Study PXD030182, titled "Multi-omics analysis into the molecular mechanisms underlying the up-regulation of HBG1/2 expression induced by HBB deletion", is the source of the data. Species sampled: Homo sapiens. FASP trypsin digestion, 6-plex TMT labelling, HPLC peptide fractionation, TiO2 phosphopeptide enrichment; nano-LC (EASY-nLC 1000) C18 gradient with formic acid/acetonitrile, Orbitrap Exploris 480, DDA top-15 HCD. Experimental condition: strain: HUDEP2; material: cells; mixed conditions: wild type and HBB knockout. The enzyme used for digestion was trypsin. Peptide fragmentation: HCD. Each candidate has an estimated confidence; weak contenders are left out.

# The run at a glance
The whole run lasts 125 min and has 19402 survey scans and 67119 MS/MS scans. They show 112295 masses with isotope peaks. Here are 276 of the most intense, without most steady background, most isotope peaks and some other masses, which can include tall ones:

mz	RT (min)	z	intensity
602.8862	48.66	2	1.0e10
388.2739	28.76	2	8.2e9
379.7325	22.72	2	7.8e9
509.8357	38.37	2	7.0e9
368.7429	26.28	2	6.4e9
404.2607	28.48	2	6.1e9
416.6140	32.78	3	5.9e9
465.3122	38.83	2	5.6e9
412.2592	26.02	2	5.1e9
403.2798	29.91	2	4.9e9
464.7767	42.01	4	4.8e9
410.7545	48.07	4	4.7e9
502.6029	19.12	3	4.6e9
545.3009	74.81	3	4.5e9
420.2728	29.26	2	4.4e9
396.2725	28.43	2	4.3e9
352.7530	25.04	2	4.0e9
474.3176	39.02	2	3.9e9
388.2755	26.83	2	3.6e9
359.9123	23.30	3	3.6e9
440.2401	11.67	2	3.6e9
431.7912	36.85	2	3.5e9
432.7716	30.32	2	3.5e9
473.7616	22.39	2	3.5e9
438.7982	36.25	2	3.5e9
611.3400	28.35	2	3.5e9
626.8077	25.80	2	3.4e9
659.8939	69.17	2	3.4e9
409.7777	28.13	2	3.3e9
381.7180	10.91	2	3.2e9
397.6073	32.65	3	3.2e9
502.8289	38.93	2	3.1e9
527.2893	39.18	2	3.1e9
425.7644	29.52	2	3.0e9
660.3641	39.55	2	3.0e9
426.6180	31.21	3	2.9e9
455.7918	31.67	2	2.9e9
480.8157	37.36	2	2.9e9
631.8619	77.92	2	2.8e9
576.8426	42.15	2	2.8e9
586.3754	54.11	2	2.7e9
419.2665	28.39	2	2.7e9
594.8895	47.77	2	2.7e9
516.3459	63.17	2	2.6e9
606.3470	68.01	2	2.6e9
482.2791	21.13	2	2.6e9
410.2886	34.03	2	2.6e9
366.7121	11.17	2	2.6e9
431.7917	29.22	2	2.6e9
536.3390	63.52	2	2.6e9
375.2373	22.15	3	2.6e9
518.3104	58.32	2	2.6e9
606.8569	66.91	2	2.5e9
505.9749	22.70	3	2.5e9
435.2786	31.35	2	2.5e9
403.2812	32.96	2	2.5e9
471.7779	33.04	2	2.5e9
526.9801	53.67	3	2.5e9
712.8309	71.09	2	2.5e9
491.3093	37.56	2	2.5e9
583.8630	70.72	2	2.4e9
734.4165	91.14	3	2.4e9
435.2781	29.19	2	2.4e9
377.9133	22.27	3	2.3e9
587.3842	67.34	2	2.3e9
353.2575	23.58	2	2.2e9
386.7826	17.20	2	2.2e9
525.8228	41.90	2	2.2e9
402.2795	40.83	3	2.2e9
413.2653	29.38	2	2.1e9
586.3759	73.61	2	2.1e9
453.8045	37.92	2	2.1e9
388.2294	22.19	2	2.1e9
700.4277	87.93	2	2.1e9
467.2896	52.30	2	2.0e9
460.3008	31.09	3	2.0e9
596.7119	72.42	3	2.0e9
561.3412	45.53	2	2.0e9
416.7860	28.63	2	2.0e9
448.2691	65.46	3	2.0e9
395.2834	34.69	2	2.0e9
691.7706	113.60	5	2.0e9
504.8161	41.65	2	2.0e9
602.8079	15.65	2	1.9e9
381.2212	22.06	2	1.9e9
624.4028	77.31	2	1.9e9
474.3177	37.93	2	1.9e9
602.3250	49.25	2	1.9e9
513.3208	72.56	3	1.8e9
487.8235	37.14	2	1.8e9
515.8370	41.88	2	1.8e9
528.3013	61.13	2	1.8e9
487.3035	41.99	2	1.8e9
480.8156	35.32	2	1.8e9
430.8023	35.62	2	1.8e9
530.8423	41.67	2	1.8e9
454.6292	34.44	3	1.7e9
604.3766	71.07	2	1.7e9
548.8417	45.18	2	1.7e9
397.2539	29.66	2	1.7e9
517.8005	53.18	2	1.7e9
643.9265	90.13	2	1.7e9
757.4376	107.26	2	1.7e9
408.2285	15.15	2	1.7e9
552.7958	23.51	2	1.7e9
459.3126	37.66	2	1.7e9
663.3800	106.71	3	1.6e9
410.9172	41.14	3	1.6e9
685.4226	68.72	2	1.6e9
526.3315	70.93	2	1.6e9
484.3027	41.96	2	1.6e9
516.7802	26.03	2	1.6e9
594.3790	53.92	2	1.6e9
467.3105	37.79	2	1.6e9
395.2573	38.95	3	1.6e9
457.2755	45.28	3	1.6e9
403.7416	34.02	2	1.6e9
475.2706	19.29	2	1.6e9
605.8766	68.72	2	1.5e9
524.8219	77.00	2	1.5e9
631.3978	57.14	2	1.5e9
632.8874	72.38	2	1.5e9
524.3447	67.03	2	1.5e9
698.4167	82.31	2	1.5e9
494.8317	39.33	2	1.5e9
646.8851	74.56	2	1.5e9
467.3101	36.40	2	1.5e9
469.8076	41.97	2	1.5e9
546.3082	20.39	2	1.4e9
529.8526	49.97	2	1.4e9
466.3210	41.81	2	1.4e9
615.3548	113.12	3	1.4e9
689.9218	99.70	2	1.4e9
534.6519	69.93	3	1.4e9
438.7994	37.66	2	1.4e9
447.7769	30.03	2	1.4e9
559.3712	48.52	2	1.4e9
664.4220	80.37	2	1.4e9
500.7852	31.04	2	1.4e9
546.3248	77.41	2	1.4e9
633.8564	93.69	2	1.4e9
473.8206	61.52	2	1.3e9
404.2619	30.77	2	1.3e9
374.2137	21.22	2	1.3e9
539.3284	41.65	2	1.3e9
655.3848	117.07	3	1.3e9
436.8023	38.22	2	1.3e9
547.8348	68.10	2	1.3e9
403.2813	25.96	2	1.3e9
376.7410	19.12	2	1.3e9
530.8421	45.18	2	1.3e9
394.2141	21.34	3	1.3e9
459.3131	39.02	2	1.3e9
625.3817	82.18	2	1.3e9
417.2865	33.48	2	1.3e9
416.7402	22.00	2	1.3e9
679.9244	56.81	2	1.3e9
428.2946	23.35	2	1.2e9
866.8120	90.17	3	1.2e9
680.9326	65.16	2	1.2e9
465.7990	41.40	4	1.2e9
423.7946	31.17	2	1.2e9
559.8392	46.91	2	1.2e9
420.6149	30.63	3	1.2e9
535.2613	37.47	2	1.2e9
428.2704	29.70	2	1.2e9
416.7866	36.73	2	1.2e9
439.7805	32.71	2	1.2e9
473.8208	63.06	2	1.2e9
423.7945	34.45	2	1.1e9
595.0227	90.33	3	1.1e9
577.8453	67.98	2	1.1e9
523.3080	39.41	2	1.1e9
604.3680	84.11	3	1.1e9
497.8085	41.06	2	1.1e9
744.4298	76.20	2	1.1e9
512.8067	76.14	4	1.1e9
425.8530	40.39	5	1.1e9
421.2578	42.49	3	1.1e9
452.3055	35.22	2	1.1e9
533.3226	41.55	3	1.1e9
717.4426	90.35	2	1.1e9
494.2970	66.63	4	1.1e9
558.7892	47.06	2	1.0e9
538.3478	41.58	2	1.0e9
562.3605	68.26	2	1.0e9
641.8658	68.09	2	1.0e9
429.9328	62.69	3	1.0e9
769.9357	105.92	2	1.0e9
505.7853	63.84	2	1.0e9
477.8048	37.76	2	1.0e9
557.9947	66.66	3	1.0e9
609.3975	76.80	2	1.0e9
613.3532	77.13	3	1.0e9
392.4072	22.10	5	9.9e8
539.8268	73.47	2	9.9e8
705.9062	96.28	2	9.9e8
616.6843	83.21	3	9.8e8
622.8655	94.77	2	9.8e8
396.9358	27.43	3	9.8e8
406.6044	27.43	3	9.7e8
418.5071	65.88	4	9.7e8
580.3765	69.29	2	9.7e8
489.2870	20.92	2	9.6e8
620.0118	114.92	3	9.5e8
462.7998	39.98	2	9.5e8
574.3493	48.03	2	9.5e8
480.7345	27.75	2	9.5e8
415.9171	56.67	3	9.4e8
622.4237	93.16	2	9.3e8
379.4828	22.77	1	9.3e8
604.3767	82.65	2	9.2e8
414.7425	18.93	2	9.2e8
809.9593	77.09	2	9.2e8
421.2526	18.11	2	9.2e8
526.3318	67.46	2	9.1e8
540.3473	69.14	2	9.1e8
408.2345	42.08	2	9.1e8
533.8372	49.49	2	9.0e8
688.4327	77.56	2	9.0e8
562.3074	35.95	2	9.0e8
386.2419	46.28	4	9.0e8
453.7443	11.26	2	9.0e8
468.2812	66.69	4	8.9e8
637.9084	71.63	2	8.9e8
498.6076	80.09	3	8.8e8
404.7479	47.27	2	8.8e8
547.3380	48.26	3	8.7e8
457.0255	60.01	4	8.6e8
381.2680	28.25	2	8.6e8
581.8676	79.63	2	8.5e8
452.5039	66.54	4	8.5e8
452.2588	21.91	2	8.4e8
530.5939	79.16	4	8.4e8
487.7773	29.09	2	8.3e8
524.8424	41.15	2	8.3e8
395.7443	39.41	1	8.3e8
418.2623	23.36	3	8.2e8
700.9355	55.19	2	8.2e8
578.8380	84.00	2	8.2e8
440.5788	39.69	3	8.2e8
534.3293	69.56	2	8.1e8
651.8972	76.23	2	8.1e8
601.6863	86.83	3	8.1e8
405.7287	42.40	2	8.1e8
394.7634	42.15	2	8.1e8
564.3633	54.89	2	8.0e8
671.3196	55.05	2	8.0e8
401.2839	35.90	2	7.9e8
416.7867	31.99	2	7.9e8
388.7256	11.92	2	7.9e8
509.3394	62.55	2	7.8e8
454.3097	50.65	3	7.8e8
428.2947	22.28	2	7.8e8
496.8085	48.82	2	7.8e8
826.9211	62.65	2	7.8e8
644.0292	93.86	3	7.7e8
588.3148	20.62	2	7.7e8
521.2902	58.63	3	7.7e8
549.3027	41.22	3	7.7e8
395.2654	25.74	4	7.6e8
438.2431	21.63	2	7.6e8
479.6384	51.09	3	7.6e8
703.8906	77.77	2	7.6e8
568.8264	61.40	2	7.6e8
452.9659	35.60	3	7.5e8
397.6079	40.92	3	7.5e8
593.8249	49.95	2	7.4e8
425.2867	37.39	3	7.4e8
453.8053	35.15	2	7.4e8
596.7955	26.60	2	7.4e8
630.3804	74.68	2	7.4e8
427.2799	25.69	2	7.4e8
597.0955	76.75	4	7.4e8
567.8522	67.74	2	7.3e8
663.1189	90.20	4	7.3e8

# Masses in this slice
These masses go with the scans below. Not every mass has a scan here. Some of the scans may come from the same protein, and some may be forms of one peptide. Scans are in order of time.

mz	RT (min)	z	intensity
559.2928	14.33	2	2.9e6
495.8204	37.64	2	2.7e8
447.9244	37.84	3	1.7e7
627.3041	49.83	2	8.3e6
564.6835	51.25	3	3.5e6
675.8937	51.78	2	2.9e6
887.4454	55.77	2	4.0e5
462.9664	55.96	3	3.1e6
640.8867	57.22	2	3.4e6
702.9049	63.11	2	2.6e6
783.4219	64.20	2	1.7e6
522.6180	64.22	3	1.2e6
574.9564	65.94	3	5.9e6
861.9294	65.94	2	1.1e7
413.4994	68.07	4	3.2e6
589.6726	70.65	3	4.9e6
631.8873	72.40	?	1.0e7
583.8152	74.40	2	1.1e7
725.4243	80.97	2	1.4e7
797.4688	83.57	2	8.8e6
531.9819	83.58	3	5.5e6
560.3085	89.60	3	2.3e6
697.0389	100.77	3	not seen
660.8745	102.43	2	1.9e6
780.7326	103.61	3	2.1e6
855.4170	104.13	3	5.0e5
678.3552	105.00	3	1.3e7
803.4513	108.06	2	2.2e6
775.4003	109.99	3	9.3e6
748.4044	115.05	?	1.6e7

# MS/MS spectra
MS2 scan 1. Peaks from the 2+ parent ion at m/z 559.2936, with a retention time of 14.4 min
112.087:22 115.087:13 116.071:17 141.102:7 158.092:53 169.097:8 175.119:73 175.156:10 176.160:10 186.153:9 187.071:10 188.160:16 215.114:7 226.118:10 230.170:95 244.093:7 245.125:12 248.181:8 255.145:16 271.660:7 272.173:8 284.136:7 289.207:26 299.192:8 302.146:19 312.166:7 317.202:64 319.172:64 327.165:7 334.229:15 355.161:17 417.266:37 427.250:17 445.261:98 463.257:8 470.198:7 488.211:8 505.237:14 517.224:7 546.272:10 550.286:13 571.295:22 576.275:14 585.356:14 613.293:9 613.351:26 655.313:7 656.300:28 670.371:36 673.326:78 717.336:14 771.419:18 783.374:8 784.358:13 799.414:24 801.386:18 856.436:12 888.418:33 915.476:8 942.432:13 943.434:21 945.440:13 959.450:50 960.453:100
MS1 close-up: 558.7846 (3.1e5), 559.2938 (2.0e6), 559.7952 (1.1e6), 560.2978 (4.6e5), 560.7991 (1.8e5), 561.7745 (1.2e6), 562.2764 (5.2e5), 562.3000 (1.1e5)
Best match: (+229.16)-SQPAGEGSR [99%]
Protein: Ataxin-1-like (ATXN1L, P0C7T5)
Labelled peaks: 112.087 is immonium R-NH3, 141.102 is internal PA-CO, 158.092 is y1-NH3, 169.097 is internal PA, 175.119 is y1, 187.071 is internal GE, 226.118 is internal QP, 230.170 is cleaved tag, 244.093 is internal GEG, 245.125 is y2-NH3, 289.207 is a1, 302.146 is y3-NH3, 317.202 is b1, 319.172 is y3, 355.161 is internal PAGE, 417.266 is a2, 427.250 is b2-H2O, 445.261 is b2, 488.211 is y5-NH3, 505.237 is y5, 550.286 is precursor-H2O++, 576.275 is y6, 585.356 is a4, 613.351 is b4, 655.313 is y7-H2O, 656.300 is y7-NH3, 670.371 is b5, 673.326 is y7, 771.419 is a6, 783.374 is y8-H2O, 784.358 is y8-NH3, 799.414 is b6, 801.386 is y8, 856.436 is b7

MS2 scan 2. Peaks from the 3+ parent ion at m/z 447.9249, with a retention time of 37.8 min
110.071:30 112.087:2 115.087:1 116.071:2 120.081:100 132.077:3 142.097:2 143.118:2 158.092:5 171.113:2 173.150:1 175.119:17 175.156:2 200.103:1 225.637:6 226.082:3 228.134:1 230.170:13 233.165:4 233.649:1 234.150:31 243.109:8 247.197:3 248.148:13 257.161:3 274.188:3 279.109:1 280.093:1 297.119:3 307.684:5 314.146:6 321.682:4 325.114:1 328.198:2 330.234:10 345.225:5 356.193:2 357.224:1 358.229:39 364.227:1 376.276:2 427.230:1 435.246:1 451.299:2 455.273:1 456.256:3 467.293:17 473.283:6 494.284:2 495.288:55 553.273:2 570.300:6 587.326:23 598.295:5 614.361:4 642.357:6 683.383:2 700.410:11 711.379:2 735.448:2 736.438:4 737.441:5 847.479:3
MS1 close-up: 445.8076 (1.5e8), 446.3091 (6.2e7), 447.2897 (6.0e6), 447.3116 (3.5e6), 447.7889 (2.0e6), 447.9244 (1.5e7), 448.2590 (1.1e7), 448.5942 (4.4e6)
Best match: (+229.16)-QHFINQAVR [99%]
Protein: R3H domain-containing protein 4 (R3HDM4, Q96D70)
Labelled peaks: 110.071 is immonium H, 112.087 is immonium R-NH3, 120.081 is immonium F, 143.118 is internal AV-CO, 158.092 is y1-NH3, 171.113 is internal AV, 175.119 is y1, 200.103 is internal QA, 228.134 is internal IN, 230.170 is cleaved tag, 243.109 is internal NQ, 248.148 is b2++, 257.161 is y2-NH3, 274.188 is y2, 314.146 is internal NQA, 321.682 is b3++, 328.198 is y3-NH3, 330.234 is a1, 345.225 is y3, 356.193 is internal INQ, 358.229 is b1, 427.230 is internal INQA, 435.246 is b5++, 455.273 is y4-H2O, 456.256 is y4-NH3, 467.293 is a2, 473.283 is y4, 495.288 is b2, 570.300 is y5-NH3, 587.326 is y5, 614.361 is a3, 642.357 is b3, 683.383 is y6-NH3, 700.410 is y6, 847.479 is y7

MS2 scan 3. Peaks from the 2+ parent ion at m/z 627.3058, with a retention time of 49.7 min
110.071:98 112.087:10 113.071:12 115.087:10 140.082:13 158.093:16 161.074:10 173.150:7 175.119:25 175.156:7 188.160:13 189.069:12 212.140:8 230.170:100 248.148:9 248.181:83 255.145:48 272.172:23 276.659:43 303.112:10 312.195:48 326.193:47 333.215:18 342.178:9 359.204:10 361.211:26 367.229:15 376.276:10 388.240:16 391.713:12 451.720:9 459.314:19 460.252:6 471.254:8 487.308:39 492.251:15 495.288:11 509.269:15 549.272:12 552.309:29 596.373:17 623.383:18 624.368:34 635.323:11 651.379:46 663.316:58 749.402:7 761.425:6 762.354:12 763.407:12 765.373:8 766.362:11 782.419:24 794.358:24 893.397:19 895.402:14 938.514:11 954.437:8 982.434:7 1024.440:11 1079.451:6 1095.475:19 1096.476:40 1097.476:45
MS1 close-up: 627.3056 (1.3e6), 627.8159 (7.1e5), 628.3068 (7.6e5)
Best match: (+229.16)-MMGNMTSPR [99%]
Protein: Influenza virus NS1A-binding protein (IVNS1ABP, Q9Y6Y0)
Labelled peaks: 112.087 is immonium R-NH3, 158.093 is y1-NH3, 175.119 is y1, 230.170 is cleaved tag, 255.145 is y2-NH3, 272.172 is y2, 303.112 is internal MGN, 333.215 is a1, 342.178 is y3-NH3, 359.204 is y3, 361.211 is b1, 460.252 is y4, 492.251 is b2, 549.272 is b3, 635.323 is a4, 663.316 is b4, 762.354 is y7, 766.362 is a5, 794.358 is b5, 893.397 is y8, 895.402 is b6, 954.437 is a7, 982.434 is b7

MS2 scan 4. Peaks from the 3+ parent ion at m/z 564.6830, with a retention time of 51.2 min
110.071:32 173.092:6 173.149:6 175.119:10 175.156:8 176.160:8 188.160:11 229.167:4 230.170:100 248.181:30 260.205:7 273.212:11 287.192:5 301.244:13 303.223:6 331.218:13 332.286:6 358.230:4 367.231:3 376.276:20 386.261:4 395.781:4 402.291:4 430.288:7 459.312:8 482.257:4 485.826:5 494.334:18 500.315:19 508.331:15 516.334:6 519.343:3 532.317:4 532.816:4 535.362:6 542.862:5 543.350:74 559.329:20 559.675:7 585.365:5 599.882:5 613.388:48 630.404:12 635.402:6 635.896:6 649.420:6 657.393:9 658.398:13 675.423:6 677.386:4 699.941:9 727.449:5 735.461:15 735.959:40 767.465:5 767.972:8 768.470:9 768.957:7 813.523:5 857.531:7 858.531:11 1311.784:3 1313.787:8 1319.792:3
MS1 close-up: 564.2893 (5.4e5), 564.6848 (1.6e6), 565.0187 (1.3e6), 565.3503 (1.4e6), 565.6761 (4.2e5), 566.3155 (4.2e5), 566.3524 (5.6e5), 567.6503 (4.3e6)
Best match: (+229.16)-TVEVK(+229.16)PGM(+15.99)K(+229.16) [90%]
Protein: Histone acetyltransferase p300 (EP300, Q09472) (or a close relative)
Labelled peaks: 230.170 is cleaved tag, 303.223 is a1, 331.218 is b1, 376.276 is y1, 402.291 is a2, 430.288 is b2, 459.312 is y2-CH4SO, 508.331 is b5++, 516.334 is y3-CH4SO, 543.350 is precursor-CH4SO+++, 559.329 is b3, 585.365 is b7++, 613.388 is y4-CH4SO, 630.404 is a4, 658.398 is b4, 677.386 is y4

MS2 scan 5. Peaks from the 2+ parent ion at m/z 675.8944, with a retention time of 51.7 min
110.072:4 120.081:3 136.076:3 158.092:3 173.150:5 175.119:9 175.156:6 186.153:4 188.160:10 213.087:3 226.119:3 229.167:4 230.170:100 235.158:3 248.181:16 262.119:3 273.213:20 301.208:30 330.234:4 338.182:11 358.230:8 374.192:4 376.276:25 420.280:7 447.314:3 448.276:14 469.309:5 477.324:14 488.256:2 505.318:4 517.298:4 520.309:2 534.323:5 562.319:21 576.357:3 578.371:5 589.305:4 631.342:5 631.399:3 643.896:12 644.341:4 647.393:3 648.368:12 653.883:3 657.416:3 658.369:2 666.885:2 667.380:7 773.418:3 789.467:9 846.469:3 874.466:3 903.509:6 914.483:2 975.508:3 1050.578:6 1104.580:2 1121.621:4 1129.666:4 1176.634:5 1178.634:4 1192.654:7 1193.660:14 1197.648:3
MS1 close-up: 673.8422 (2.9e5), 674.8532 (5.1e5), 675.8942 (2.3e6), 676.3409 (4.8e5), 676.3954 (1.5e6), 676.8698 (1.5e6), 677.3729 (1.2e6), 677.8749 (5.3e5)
Best match: (+229.16)-AFNNPTTK(+229.16) [99%]
Protein: Ubiquitin carboxyl-terminal hydrolase 45 (USP45, Q70EL2)
Labelled peaks: 120.081 is immonium F, 230.170 is cleaved tag, 273.213 is a1, 301.208 is b1, 376.276 is y1, 420.280 is a2, 448.276 is b2, 477.324 is y2, 534.323 is a3, 562.319 is b3, 578.371 is y3, 657.416 is y4-H2O, 666.885 is precursor-H2O++, 667.380 is precursor-NH3++, 773.418 is b5, 789.467 is y5, 846.469 is a6, 874.466 is b6, 903.509 is y6, 975.508 is b7, 1050.578 is y7

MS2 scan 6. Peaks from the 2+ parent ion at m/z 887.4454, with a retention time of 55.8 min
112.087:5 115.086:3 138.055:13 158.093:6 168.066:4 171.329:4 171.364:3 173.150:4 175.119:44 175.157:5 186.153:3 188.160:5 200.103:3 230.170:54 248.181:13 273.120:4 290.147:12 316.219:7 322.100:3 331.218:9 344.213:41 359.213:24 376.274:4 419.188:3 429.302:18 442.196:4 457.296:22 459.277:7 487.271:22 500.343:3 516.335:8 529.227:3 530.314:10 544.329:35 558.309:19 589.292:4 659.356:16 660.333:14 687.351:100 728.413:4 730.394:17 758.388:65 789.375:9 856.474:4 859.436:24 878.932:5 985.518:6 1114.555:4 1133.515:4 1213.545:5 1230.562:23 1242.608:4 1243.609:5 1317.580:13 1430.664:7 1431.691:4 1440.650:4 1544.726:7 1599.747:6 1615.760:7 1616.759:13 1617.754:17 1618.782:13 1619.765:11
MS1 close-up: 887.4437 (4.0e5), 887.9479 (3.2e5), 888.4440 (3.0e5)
Best match: (+229.16)-NLSPSQEEAGLEDGV [90%]
Protein: Poly(A)-specific ribonuclease PARN (PARN, O95453)
Labelled peaks: 230.170 is cleaved tag, 316.219 is a1, 344.213 is b1, 429.302 is a2, 442.196 is internal PSQE, 457.296 is b2, 516.335 is a3, 544.329 is b3, 728.413 is b5, 856.474 is b6, 878.932 is precursor-NH3++, 985.518 is b7, 1114.555 is b8, 1230.562 is y12, 1242.608 is b10, 1243.609 is b10 M+1, 1317.580 is y13, 1430.664 is y14, 1599.747 is b13

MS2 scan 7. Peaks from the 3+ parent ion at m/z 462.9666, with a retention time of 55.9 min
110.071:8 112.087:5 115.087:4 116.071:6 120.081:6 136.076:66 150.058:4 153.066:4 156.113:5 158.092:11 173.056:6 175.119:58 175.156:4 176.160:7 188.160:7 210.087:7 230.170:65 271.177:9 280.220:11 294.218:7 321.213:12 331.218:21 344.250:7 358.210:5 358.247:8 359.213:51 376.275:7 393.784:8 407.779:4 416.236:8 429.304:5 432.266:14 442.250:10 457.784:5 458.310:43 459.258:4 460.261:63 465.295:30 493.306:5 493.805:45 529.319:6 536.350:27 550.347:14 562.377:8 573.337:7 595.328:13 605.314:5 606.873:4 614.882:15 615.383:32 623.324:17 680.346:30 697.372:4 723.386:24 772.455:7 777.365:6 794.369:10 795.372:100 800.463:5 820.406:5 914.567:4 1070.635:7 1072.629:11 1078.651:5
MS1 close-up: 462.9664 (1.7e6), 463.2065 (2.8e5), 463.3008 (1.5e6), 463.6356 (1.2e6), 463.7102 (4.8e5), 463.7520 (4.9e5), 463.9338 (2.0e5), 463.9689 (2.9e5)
Best match: (+229.16)-K(+229.16)QVDGLIR [99%]
Protein: WASH complex subunit 2A (WASHC2A, Q641Q2) (or a close relative)
Labelled peaks: 112.087 is immonium R-NH3, 158.092 is y1-NH3, 175.119 is y1, 230.170 is cleaved tag, 271.177 is y2-NH3, 294.218 is b1++, 358.247 is b2++, 407.779 is b3++, 458.310 is y4, 465.295 is b4++, 493.805 is b5++, 550.347 is b6++, 573.337 is y5, 800.463 is y7

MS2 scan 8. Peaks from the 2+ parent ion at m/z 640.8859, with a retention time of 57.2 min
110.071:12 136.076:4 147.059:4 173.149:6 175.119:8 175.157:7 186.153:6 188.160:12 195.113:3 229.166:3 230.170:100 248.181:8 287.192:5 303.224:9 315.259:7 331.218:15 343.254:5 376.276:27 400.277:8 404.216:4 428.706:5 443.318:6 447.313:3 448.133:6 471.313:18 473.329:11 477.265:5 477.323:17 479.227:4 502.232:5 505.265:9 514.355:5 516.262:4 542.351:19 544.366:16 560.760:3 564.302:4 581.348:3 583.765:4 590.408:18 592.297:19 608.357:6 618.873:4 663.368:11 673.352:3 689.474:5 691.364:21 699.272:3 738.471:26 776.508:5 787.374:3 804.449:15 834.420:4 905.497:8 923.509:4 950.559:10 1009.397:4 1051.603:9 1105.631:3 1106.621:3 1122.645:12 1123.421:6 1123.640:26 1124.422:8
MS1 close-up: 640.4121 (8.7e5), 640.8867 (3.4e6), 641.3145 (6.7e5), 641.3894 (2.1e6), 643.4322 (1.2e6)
Best match: [+229.1629]-TC[+71.0371]SVLTK[+229.1629] [90%]
Protein: Zinc finger protein 195 (ZNF195, O14628)
Labelled peaks: 230.170 is cleaved tag, 303.224 is a1, 331.218 is b1, 376.276 is y1, 477.265 is a2, 477.323 is y2, 505.265 is b2, 564.302 is a3, 590.408 is y3, 592.297 is b3, 663.368 is a4, 673.352 is b4-H2O, 689.474 is y4, 691.364 is b4, 776.508 is y5, 804.449 is b5, 905.497 is b6, 950.559 is y6
Probably mixed in: (+229.16)-LGAAPPPAK(+229.16) [z=2] - 400.277 is b2, 447.313 is y2, 471.313 is b3, 542.351 is b4, 544.366 is y3, 738.471 is y5

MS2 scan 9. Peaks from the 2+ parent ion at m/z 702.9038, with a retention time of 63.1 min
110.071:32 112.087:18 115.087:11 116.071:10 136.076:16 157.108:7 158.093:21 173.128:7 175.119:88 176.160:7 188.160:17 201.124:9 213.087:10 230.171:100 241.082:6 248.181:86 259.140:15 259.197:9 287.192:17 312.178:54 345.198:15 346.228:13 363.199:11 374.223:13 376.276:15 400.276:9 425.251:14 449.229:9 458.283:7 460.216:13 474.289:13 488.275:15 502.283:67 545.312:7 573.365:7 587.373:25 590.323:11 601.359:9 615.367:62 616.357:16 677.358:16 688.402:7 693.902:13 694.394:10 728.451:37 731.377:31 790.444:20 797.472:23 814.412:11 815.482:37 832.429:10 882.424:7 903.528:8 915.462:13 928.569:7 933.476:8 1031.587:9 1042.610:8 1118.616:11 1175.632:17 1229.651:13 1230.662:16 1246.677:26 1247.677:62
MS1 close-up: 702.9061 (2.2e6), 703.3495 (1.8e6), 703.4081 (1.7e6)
Best match: (+229.16)-GSQILSLNSTR [99%]
Protein: Beta-alanine-activating enzyme (AASDH, Q4L235)
Labelled peaks: 112.087 is immonium R-NH3, 157.108 is y1-H2O, 158.093 is y1-NH3, 173.128 is internal LS-CO, 175.119 is y1, 201.124 is internal LS, 230.171 is cleaved tag, 259.140 is y2-NH3, 259.197 is a1, 287.192 is b1, 346.228 is a2, 363.199 is y3, 374.223 is b2, 460.216 is y4-NH3, 474.289 is a3, 502.283 is b3, 587.373 is a4, 590.323 is y5, 615.367 is b4, 677.358 is y6, 693.902 is precursor-H2O++, 694.394 is precursor-NH3++, 728.451 is b5, 790.444 is y7, 797.472 is b6-H2O, 815.482 is b6, 903.528 is y8, 928.569 is b7, 1031.587 is y9, 1042.610 is b8, 1118.616 is y10

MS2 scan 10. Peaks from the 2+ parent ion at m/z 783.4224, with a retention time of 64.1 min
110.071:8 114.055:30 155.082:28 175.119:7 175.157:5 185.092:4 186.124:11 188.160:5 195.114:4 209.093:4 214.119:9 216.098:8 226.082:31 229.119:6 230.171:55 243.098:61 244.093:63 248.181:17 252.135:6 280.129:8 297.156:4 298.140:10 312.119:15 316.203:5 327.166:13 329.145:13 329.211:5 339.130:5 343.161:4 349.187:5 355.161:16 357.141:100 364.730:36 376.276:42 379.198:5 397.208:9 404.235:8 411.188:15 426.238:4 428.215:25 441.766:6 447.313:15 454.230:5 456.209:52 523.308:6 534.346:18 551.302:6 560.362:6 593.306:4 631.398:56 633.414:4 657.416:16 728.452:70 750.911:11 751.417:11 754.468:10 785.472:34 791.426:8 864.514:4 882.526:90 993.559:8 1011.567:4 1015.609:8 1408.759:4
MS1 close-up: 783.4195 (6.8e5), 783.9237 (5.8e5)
Best match: (+42.01)-AENVVEPGPPSAK(+229.16) [99%]
Protein: Histone acetyltransferase p300 (EP300, Q09472)
Labelled peaks: 114.055 is b1, 155.082 is internal PG, 185.092 is internal PS, 186.124 is internal NV-CO, 195.114 is internal PP, 214.119 is internal NV, 216.098 is internal EN-CO, 226.082 is internal EN-H2O, 229.119 is internal VE, 230.171 is cleaved tag, 243.098 is b2, 244.093 is internal EN, 252.135 is internal PGP, 329.145 is a3, 339.130 is b3-H2O, 343.161 is internal ENV, 349.187 is internal PGPP, 357.141 is b3, 376.276 is y1, 428.215 is a4, 441.766 is y7++, 447.313 is y2, 456.209 is b4, 534.346 is y3, 631.398 is y4, 728.452 is y5, 785.472 is y6, 864.514 is y7-H2O, 882.526 is y7, 993.559 is y8-H2O, 1011.567 is y8

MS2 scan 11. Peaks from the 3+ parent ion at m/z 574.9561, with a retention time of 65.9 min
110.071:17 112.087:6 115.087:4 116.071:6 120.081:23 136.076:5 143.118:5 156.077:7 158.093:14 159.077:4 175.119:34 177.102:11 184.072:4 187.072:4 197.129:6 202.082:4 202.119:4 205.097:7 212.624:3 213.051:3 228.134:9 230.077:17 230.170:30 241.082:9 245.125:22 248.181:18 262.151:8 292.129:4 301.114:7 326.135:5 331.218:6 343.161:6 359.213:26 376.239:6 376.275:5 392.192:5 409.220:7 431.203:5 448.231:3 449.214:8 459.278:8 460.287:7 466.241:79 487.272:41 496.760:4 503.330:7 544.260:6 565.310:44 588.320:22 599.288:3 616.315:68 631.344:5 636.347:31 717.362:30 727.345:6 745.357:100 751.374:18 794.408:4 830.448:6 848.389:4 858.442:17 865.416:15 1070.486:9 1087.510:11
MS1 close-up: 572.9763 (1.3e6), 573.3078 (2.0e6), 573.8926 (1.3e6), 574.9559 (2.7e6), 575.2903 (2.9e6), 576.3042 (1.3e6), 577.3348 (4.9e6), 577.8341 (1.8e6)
Best match: (+229.16)-EQEELNDAVGFSR [99%]
Protein: Poly(A)-specific ribonuclease PARN (PARN, O95453)
Labelled peaks: 112.087 is immonium R-NH3, 120.081 is immonium F, 158.093 is y1-NH3, 159.077 is internal DA-CO, 175.119 is y1, 177.102 is internal GF-CO, 187.072 is internal DA, 202.082 is internal ND-CO, 205.097 is internal GF, 228.134 is internal LN, 230.077 is internal ND, 230.170 is cleaved tag, 245.125 is y2-NH3, 262.151 is y2, 292.129 is internal GFS, 301.114 is internal NDA, 331.218 is a1, 343.161 is internal LND, 359.213 is b1, 392.192 is y3-NH3, 409.220 is y3, 448.231 is y4-H2O, 449.214 is y4-NH3, 459.278 is a2, 466.241 is y4, 487.272 is b2, 565.310 is y5, 588.320 is a3, 599.288 is b3-NH3, 616.315 is b3, 636.347 is y6, 717.362 is a4, 727.345 is b4-H2O, 745.357 is b4, 751.374 is y7, 830.448 is a5, 848.389 is y8-NH3, 858.442 is b5, 865.416 is y8, 1070.486 is b7-NH3, 1087.510 is b7

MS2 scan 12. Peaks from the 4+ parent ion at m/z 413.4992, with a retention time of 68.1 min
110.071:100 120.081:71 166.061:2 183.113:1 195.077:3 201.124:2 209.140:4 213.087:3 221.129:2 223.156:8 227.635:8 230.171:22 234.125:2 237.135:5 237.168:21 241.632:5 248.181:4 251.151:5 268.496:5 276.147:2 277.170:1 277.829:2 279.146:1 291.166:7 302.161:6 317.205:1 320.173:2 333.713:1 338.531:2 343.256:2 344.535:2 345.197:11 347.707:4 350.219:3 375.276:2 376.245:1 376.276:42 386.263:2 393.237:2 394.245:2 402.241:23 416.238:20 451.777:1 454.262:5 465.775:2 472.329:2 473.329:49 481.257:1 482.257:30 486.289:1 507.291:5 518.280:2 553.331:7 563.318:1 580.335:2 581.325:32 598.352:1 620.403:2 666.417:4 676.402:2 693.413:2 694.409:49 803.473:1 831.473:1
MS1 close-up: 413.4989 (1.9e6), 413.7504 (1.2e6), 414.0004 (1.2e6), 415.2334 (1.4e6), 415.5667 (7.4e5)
Best match: (+229.16)-DHVLHVTFPK(+229.16) [99%]
Protein: Poly(A)-specific ribonuclease PARN (PARN, O95453)
Labelled peaks: 110.071 is immonium H, 120.081 is immonium F, 183.113 is internal VT-H2O, 201.124 is internal VT, 209.140 is internal HV-CO, 223.156 is internal LH-CO, 230.171 is cleaved tag, 237.135 is internal HV, 237.168 is y2++, 241.632 is b2++, 251.151 is internal LH, 277.829 is b5+++, 291.166 is b3++, 317.205 is a1, 344.535 is b7+++, 345.197 is b1, 347.707 is b4++, 350.219 is internal HVL, 376.276 is y1, 416.238 is b5++, 454.262 is a2, 465.775 is b6++, 473.329 is y2, 482.257 is b2, 507.291 is b7-H2O++, 553.331 is a3, 563.318 is b3-H2O, 581.325 is b3, 620.403 is y3, 666.417 is a4, 676.402 is b4-H2O, 694.409 is b4, 803.473 is a5, 831.473 is b5

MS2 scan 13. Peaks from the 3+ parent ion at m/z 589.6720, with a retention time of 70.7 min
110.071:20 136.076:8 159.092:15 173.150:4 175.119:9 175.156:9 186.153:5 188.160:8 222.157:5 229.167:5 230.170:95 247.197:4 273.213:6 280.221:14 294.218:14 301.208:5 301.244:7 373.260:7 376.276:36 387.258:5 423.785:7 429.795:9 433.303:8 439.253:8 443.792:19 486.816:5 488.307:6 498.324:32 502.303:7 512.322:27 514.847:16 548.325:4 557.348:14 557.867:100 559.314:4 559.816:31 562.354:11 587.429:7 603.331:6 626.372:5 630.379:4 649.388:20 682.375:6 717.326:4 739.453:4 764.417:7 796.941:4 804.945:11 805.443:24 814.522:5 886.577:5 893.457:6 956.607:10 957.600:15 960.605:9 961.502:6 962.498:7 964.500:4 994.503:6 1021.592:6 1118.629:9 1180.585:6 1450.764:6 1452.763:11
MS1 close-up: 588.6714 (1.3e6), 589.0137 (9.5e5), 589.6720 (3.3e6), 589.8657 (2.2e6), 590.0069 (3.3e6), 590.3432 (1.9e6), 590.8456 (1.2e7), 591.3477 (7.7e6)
Best match: (+229.16)-K(+229.16)WTEDSWK(+229.16) [99%]
Protein: Poly(A)-specific ribonuclease PARN (PARN, O95453)
Labelled peaks: 159.092 is immonium W, 230.170 is cleaved tag, 294.218 is b1++, 376.276 is y1, 387.258 is b2++, 502.303 is b4++, 559.816 is b5++, 562.354 is y2, 587.429 is b1, 603.331 is b6++, 649.388 is y3, 764.417 is y4, 893.457 is y5, 994.503 is y6, 1118.629 is b5, 1180.585 is y7

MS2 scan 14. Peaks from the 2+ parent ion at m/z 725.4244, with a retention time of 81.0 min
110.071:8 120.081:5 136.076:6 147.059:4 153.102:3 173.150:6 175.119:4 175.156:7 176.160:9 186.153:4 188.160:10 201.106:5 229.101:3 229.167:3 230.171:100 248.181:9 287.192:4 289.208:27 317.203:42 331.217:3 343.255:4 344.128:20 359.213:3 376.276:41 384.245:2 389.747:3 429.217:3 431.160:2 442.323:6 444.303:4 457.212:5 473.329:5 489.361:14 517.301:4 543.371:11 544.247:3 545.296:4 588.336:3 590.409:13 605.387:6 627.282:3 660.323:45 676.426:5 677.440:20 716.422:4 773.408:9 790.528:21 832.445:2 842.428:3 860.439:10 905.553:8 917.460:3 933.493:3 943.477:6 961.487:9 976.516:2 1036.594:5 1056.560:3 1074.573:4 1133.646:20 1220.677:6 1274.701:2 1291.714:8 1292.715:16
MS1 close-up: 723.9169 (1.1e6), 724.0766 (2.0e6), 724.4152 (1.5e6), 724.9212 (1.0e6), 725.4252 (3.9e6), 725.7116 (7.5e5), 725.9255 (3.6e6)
Best match: (+229.16)-SPMDLSTIK(+229.16) [99%]
Protein: Histone acetyltransferase p300 (EP300, Q09472)
Labelled peaks: 201.106 is internal PM-CO, 229.101 is internal PM, 230.171 is cleaved tag, 289.208 is a1, 317.203 is b1, 344.128 is internal PMD, 376.276 is y1, 457.212 is internal PMDL, 489.361 is y2, 517.301 is a3, 544.247 is internal PMDLS, 545.296 is b3, 590.409 is y3, 660.323 is b4, 677.440 is y4, 716.422 is precursor-H2O++, 773.408 is b5, 790.528 is y5, 832.445 is a6, 842.428 is b6-H2O, 860.439 is b6, 905.553 is y6, 933.493 is a7, 943.477 is b7-H2O, 961.487 is b7, 1036.594 is y7, 1056.560 is b8-H2O, 1074.573 is b8, 1133.646 is y8

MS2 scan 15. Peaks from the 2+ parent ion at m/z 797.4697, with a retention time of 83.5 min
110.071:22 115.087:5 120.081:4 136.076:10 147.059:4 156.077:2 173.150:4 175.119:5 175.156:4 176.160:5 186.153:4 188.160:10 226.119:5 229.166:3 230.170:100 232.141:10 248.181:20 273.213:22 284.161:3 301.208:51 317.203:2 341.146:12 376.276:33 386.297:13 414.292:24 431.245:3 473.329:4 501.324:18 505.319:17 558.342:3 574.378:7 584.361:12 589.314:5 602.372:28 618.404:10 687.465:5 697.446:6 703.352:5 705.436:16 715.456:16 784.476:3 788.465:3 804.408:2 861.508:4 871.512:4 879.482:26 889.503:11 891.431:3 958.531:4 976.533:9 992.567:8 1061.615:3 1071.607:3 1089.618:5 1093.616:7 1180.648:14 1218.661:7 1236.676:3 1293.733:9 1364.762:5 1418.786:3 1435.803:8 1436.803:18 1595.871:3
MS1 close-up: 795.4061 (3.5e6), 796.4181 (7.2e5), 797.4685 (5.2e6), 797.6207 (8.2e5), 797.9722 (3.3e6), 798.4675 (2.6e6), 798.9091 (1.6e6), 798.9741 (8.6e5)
Best match: [+229.1629]-AISTIC[+71.0371]SLEK[+229.1629] [90%]
Protein: Anaphase-promoting complex subunit 7 (ANAPC7, Q9UJX3)
Labelled peaks: 230.170 is cleaved tag, 273.213 is a1, 301.208 is b1, 376.276 is y1, 386.297 is a2, 414.292 is b2, 473.329 is a3, 501.324 is b3, 505.319 is y2, 574.378 is a4, 584.361 is b4-H2O, 602.372 is b4, 618.404 is y3, 687.465 is a5, 697.446 is b5-H2O, 705.436 is y4, 715.456 is b5, 788.465 is precursor-H2O++, 861.508 is a6, 879.482 is y5, 889.503 is b6, 958.531 is b7-H2O, 976.533 is b7, 992.567 is y6, 1071.607 is b8-H2O, 1089.618 is b8, 1093.616 is y7, 1180.648 is y8, 1218.661 is b9, 1293.733 is y9

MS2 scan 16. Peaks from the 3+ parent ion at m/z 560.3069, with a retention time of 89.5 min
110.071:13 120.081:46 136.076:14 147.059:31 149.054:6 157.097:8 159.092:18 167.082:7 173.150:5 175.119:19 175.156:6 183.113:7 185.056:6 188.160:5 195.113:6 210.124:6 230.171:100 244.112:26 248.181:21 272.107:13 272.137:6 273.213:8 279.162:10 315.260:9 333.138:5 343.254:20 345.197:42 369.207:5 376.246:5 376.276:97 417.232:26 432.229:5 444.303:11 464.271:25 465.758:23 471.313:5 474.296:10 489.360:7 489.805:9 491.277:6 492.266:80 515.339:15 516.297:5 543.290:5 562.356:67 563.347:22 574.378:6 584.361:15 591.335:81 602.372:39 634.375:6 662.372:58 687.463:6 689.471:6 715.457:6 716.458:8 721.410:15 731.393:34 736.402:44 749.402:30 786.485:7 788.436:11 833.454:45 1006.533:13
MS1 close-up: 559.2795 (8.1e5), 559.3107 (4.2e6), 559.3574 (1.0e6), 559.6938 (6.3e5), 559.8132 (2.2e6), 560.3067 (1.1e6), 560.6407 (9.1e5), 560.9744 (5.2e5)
Best match: [+229.1629]-DFVASPPC[+71.0371]WK[+229.1629] [90%]
Protein: Cytokine-like protein 1 (CYTL1, Q9NRR1)
Labelled peaks: 120.081 is immonium F, 159.092 is immonium W, 195.113 is internal PP, 230.171 is cleaved tag, 244.112 is internal PC[+71.0371]-CO, 272.107 is internal PC[+71.0371], 345.197 is b1, 376.276 is y1, 417.232 is y4++, 464.271 is a2, 465.758 is y5++, 492.266 is b2, 562.356 is y2, 591.335 is b3, 634.375 is a4, 662.372 is b4, 721.410 is a5, 731.393 is b5-H2O, 736.402 is y3, 749.402 is b5, 833.454 is y4

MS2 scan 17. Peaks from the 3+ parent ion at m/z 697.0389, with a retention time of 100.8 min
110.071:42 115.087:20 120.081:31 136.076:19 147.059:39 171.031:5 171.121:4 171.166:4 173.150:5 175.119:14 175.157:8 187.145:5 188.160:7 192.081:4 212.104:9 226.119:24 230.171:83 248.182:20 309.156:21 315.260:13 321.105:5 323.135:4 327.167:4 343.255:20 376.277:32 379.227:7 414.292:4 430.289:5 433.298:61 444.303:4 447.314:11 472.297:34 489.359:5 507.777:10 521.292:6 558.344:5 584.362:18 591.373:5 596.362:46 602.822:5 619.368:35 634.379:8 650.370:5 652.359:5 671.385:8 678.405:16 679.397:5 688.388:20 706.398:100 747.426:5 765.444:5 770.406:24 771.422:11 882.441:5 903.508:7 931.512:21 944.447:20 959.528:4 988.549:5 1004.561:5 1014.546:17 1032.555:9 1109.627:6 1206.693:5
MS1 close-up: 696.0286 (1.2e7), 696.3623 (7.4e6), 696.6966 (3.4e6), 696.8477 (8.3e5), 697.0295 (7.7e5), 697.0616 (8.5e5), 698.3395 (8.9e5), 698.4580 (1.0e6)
Best match: [+229.1629]-LEFSPQTLC[+71.0371]C[+71.0371]YGK[+229.1629] [90%]
Protein: Histone acetyltransferase p300 (EP300, Q09472)
Labelled peaks: 120.081 is immonium F, 136.076 is immonium Y, 226.119 is internal PQ, 230.171 is cleaved tag, 309.156 is internal PQT-H2O, 315.260 is a1, 327.167 is internal PQT, 343.255 is b1, 376.277 is y1, 433.298 is y2, 444.303 is a2, 472.297 is b2, 591.373 is a3, 596.362 is y3, 619.368 is b3, 678.405 is a4, 688.388 is b4-H2O, 706.398 is b4, 770.406 is y4, 931.512 is b6, 944.447 is y5, 1004.561 is a7, 1014.546 is b7-H2O, 1032.555 is b7

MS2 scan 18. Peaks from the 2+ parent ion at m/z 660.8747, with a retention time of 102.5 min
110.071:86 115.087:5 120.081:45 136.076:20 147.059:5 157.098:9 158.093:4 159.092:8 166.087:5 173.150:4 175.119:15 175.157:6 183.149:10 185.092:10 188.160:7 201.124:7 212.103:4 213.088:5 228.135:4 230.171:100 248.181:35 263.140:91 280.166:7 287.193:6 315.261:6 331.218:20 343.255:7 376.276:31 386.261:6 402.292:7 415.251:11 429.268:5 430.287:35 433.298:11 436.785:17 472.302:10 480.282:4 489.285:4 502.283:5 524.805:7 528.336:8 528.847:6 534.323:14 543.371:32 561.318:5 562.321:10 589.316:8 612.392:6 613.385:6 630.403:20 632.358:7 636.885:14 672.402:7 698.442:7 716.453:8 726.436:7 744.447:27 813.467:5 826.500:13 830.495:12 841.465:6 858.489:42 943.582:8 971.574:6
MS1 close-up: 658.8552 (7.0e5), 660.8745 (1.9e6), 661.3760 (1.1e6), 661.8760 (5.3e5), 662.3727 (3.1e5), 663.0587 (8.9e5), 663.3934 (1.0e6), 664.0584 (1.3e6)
Best match: (+229.16)-TVLSNNLSPF [99%]
Protein: Histone acetyltransferase p300 (EP300, Q09472)
Labelled peaks: 120.081 is immonium F, 166.087 is y1, 230.171 is cleaved tag, 263.140 is y2, 331.218 is b1, 402.292 is a2, 430.287 is b2, 543.371 is b3, 612.392 is b4-H2O, 630.403 is b4, 716.453 is a5, 726.436 is b5-H2O, 744.447 is b5, 830.495 is a6, 841.465 is b6-NH3, 858.489 is b6, 943.582 is a7, 971.574 is b7

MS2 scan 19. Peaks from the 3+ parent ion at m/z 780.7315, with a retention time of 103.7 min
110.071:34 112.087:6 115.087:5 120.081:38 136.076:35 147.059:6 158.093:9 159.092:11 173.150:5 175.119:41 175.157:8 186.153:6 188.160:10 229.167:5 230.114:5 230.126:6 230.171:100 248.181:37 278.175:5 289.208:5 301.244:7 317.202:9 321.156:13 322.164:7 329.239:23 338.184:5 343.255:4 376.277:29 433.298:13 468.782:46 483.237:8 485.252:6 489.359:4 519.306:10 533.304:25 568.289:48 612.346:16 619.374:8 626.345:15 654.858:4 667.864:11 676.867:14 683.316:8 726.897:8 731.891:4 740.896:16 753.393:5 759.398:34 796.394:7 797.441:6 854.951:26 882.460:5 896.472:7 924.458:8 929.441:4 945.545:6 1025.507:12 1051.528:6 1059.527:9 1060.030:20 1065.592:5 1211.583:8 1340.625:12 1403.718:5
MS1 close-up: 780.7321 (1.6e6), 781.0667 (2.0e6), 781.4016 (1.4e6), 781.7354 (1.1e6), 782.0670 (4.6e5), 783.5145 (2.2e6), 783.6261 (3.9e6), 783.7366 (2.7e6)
Best match: (+229.16)-SFK(+229.16)DEWTQLDM(+15.99)FYR [99%]
Protein: L-aminoadipate-semialdehyde dehydrogenase-phosphopantetheinyl transferase (AASDHPPT, Q9NRN7)
Labelled peaks: 112.087 is immonium R-NH3, 120.081 is immonium F, 136.076 is immonium Y, 158.093 is y1-NH3, 159.092 is immonium W, 175.119 is y1, 230.171 is cleaved tag, 289.208 is a1, 317.202 is b1, 321.156 is y2-NH3, 338.184 is y2, 468.782 is b4++, 485.252 is y3, 533.304 is b5++, 568.289 is y4-CH4SO, 626.345 is b6++, 667.864 is b7-H2O++, 676.867 is b7++, 683.316 is y5-CH4SO, 731.891 is b8-H2O++, 740.896 is b8++, 759.398 is precursor-CH4SO+++, 797.441 is b9++, 854.951 is b10++, 924.458 is y7-CH4SO, 1025.507 is y8-CH4SO, 1065.592 is b5, 1211.583 is y9-CH4SO, 1340.625 is y10-CH4SO

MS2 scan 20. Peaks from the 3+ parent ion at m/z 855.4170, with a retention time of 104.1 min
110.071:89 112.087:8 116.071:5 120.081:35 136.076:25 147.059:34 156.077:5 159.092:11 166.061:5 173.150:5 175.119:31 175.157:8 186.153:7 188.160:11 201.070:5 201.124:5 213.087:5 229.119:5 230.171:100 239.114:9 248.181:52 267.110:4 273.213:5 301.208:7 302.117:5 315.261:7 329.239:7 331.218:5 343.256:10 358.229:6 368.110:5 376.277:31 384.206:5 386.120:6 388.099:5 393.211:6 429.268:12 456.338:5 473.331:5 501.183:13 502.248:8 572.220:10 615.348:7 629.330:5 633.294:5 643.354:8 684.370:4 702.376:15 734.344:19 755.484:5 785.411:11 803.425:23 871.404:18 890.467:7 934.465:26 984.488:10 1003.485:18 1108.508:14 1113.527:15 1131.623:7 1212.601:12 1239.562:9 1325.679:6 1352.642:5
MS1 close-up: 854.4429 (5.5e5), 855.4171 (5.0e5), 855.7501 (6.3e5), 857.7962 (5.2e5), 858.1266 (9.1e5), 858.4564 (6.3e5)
Best match: [+229.1629]-AQWSTMC[+71.0371]MLVELHTQSQDR [90%]
Protein: Histone acetyltransferase p300 (EP300, Q09472)
Labelled peaks: 110.071 is immonium H, 112.087 is immonium R-NH3, 159.092 is immonium W, 175.119 is y1, 201.124 is internal VE-CO, 229.119 is internal VE, 230.171 is cleaved tag, 239.114 is internal HT, 273.213 is a1, 301.208 is b1, 429.268 is b2, 615.348 is b3, 633.294 is y5, 684.370 is b4-H2O, 702.376 is b4, 734.344 is y6, 785.411 is b5-H2O, 803.425 is b5, 871.404 is y7, 934.465 is b6, 984.488 is y8, 1108.508 is b7, 1113.527 is y9, 1212.601 is y10, 1239.562 is b8, 1325.679 is y11, 1352.642 is b9

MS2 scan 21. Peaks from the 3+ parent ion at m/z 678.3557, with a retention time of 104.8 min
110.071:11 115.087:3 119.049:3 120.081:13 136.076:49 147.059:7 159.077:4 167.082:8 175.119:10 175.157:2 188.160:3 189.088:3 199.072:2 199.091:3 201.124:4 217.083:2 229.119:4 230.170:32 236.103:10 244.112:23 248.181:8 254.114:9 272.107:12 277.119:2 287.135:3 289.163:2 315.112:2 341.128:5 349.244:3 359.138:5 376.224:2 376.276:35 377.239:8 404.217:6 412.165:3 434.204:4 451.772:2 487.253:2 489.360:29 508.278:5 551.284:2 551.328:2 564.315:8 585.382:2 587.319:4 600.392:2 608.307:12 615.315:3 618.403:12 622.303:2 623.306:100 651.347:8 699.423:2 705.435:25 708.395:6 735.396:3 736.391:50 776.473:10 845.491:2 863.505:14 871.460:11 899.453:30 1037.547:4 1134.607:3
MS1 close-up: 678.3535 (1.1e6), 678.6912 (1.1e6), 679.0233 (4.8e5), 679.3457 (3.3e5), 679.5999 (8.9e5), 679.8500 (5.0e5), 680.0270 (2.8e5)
Best match: [+229.1629]-FMDLYPC[+71.0371]SASELK[+229.1629] [90%]
Protein: Cleavage stimulation factor subunit 3 (CSTF3, Q12996)
Labelled peaks: 120.081 is immonium F, 136.076 is immonium Y, 159.077 is internal SA, 189.088 is internal SE-CO, 199.072 is internal SE-H2O, 201.124 is internal DL-CO, 217.083 is internal SE, 229.119 is internal DL, 230.170 is cleaved tag, 244.112 is internal PC[+71.0371]-CO, 272.107 is internal PC[+71.0371], 341.128 is internal PC[+71.0371]S-H2O, 349.244 is a1, 359.138 is internal PC[+71.0371]S, 376.276 is y1, 377.239 is b1, 489.360 is y2, 508.278 is b2, 600.392 is y3-H2O, 618.403 is y3, 623.306 is b3, 705.435 is y4, 708.395 is a4, 736.391 is b4, 776.473 is y5, 845.491 is y6-H2O, 863.505 is y6, 871.460 is a5, 899.453 is b5, 1037.547 is y7, 1134.607 is y8

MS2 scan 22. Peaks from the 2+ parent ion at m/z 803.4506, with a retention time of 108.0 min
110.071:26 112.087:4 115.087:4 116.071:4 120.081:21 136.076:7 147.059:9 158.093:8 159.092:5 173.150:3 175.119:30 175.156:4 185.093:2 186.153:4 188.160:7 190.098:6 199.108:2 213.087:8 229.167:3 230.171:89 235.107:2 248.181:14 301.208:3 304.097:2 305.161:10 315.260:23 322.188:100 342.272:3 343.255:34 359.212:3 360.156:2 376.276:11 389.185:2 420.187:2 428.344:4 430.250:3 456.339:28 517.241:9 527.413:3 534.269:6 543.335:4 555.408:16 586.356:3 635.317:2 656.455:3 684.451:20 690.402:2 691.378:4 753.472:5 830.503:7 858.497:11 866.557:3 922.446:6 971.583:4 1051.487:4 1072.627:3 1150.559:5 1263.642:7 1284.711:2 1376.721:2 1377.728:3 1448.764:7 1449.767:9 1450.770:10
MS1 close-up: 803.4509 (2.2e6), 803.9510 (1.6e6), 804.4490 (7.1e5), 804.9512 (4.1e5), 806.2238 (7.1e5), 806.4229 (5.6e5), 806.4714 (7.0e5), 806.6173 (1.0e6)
Best match: [+229.1629]-ILVEC[+71.0371]LTPDFR [90%]
Protein: Lipoyl synthase, mitochondrial (LIAS, O43766)
Labelled peaks: 112.087 is immonium R-NH3, 120.081 is immonium F, 158.093 is y1-NH3, 175.119 is y1, 185.093 is internal PD-CO, 199.108 is internal TP, 213.087 is internal PD, 230.171 is cleaved tag, 304.097 is internal EC[+71.0371], 305.161 is y2-NH3, 315.260 is a1, 322.188 is y2, 343.255 is b1, 360.156 is internal PDF, 389.185 is internal C[+71.0371]LT, 420.187 is y3-NH3, 428.344 is a2, 456.339 is b2, 517.241 is y4-NH3, 527.413 is a3, 534.269 is y4, 555.408 is b3, 635.317 is y5, 656.455 is a4, 684.451 is b4, 830.503 is a5, 858.497 is b5, 922.446 is y7, 971.583 is b6, 1051.487 is y8, 1072.627 is b7, 1150.559 is y9, 1263.642 is y10, 1284.711 is b9

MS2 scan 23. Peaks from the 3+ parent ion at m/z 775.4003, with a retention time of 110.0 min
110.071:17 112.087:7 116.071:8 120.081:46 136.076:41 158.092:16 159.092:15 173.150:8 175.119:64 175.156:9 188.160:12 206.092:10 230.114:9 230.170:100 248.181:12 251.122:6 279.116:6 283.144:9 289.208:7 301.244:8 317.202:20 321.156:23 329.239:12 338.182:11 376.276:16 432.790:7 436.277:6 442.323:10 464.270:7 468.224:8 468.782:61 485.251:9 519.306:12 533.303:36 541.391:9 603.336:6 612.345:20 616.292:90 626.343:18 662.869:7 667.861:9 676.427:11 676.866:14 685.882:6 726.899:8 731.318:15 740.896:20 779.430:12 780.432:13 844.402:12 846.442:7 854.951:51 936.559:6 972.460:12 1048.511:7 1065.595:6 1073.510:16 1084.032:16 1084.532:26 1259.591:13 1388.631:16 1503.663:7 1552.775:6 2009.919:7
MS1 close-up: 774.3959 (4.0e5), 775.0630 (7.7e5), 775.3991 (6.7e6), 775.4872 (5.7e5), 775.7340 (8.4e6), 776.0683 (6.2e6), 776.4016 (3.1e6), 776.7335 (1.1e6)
Relative to scan 19, the neutral mass is about 15.99 Da lighter. Recurring here: scan 19's b5++, b6++, b7++, b8++, b10++, y1, y2 and y3.
Best match: (+229.16)-SFK(+229.16)DEWTQLDMFYR [99%]
Protein: L-aminoadipate-semialdehyde dehydrogenase-phosphopantetheinyl transferase (AASDHPPT, Q9NRN7)
Labelled peaks: 112.087 is immonium R-NH3, 120.081 is immonium F, 136.076 is immonium Y, 158.092 is y1-NH3, 159.092 is immonium W, 175.119 is y1, 230.114 is internal TQ, 230.170 is cleaved tag, 251.122 is internal MF-CO, 279.116 is internal MF, 289.208 is a1, 317.202 is b1, 321.156 is y2-NH3, 338.182 is y2, 436.277 is a2, 464.270 is b2, 468.224 is y3-NH3, 468.782 is b4++, 485.251 is y3, 533.303 is b5++, 616.292 is y4, 626.343 is b6++, 667.861 is b7-H2O++, 676.866 is b7++, 731.318 is y5, 740.896 is b8++, 844.402 is y6, 846.442 is b10-NH3++, 854.951 is b10++, 936.559 is b4, 972.460 is y7, 1065.595 is b5, 1073.510 is y8, 1259.591 is y9, 1388.631 is y10, 1503.663 is y11

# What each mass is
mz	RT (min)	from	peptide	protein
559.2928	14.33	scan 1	(+229.16)-SQPAGEGSR	ATXN1L
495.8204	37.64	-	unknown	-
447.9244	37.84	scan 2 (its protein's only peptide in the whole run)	(+229.16)-QHFINQAVR	R3HDM4 (rests on one peptide)
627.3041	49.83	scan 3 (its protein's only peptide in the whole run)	(+229.16)-MMGNMTSPR	IVNS1ABP (rests on one peptide)
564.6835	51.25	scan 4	(+229.16)-TVEVK(+229.16)PGM(+15.99)K(+229.16)	EP300 (or a close relative)
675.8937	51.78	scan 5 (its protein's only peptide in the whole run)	(+229.16)-AFNNPTTK(+229.16)	USP45 (rests on one peptide)
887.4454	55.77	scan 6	(+229.16)-NLSPSQEEAGLEDGV	PARN
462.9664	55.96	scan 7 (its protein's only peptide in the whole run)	(+229.16)-K(+229.16)QVDGLIR	WASHC2A (or a close relative) (rests on one peptide)
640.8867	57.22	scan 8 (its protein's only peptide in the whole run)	[+229.1629]-TC[+71.0371]SVLTK[+229.1629]	ZNF195 (rests on one peptide)
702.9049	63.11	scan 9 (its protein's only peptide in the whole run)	(+229.16)-GSQILSLNSTR	AASDH (rests on one peptide)
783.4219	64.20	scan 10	(+42.01)-AENVVEPGPPSAK(+229.16)	EP300
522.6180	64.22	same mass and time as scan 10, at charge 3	(+42.01)-AENVVEPGPPSAK(+229.16)	EP300
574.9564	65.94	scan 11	(+229.16)-EQEELNDAVGFSR	PARN
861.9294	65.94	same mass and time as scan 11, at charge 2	(+229.16)-EQEELNDAVGFSR	PARN
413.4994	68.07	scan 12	(+229.16)-DHVLHVTFPK(+229.16)	PARN
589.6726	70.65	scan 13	(+229.16)-K(+229.16)WTEDSWK(+229.16)	PARN
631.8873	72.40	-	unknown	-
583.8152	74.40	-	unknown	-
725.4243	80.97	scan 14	(+229.16)-SPMDLSTIK(+229.16)	EP300
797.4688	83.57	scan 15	[+229.1629]-AISTIC[+71.0371]SLEK[+229.1629]	ANAPC7
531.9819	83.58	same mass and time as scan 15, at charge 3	[+229.1629]-AISTIC[+71.0371]SLEK[+229.1629]	ANAPC7
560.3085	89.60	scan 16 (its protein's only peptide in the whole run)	[+229.1629]-DFVASPPC[+71.0371]WK[+229.1629]	CYTL1 (rests on one peptide)
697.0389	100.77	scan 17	[+229.1629]-LEFSPQTLC[+71.0371]C[+71.0371]YGK[+229.1629]	EP300
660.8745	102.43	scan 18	(+229.16)-TVLSNNLSPF	EP300
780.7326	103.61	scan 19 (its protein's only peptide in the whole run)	(+229.16)-SFK(+229.16)DEWTQLDM(+15.99)FYR	AASDHPPT (rests on one peptide)
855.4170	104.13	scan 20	[+229.1629]-AQWSTMC[+71.0371]MLVELHTQSQDR	EP300
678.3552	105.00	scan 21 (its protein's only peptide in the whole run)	[+229.1629]-FMDLYPC[+71.0371]SASELK[+229.1629]	CSTF3 (rests on one peptide)
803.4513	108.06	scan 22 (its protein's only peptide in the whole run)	[+229.1629]-ILVEC[+71.0371]LTPDFR	LIAS (rests on one peptide)
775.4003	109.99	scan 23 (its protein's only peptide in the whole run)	(+229.16)-SFK(+229.16)DEWTQLDMFYR	AASDHPPT (rests on one peptide)
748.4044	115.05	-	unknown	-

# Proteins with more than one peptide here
- Scans 4, 10, 14, 17, 18 and 20: 6 peptides of Histone acetyltransferase p300 (EP300, Q09472). These scans cover residues 2-14, 278-287, 1095-1103, 1168-1180, 1332-1340 and 1647-1665 of its 2414 residues. 1 of the peptides could also come from a close relative.
- Scans 6, 11, 12 and 13: 4 peptides of Poly(A)-specific ribonuclease PARN (PARN, O95453). These scans cover residues 260-272, 445-454, 525-532 and 568-582 of its 639 residues.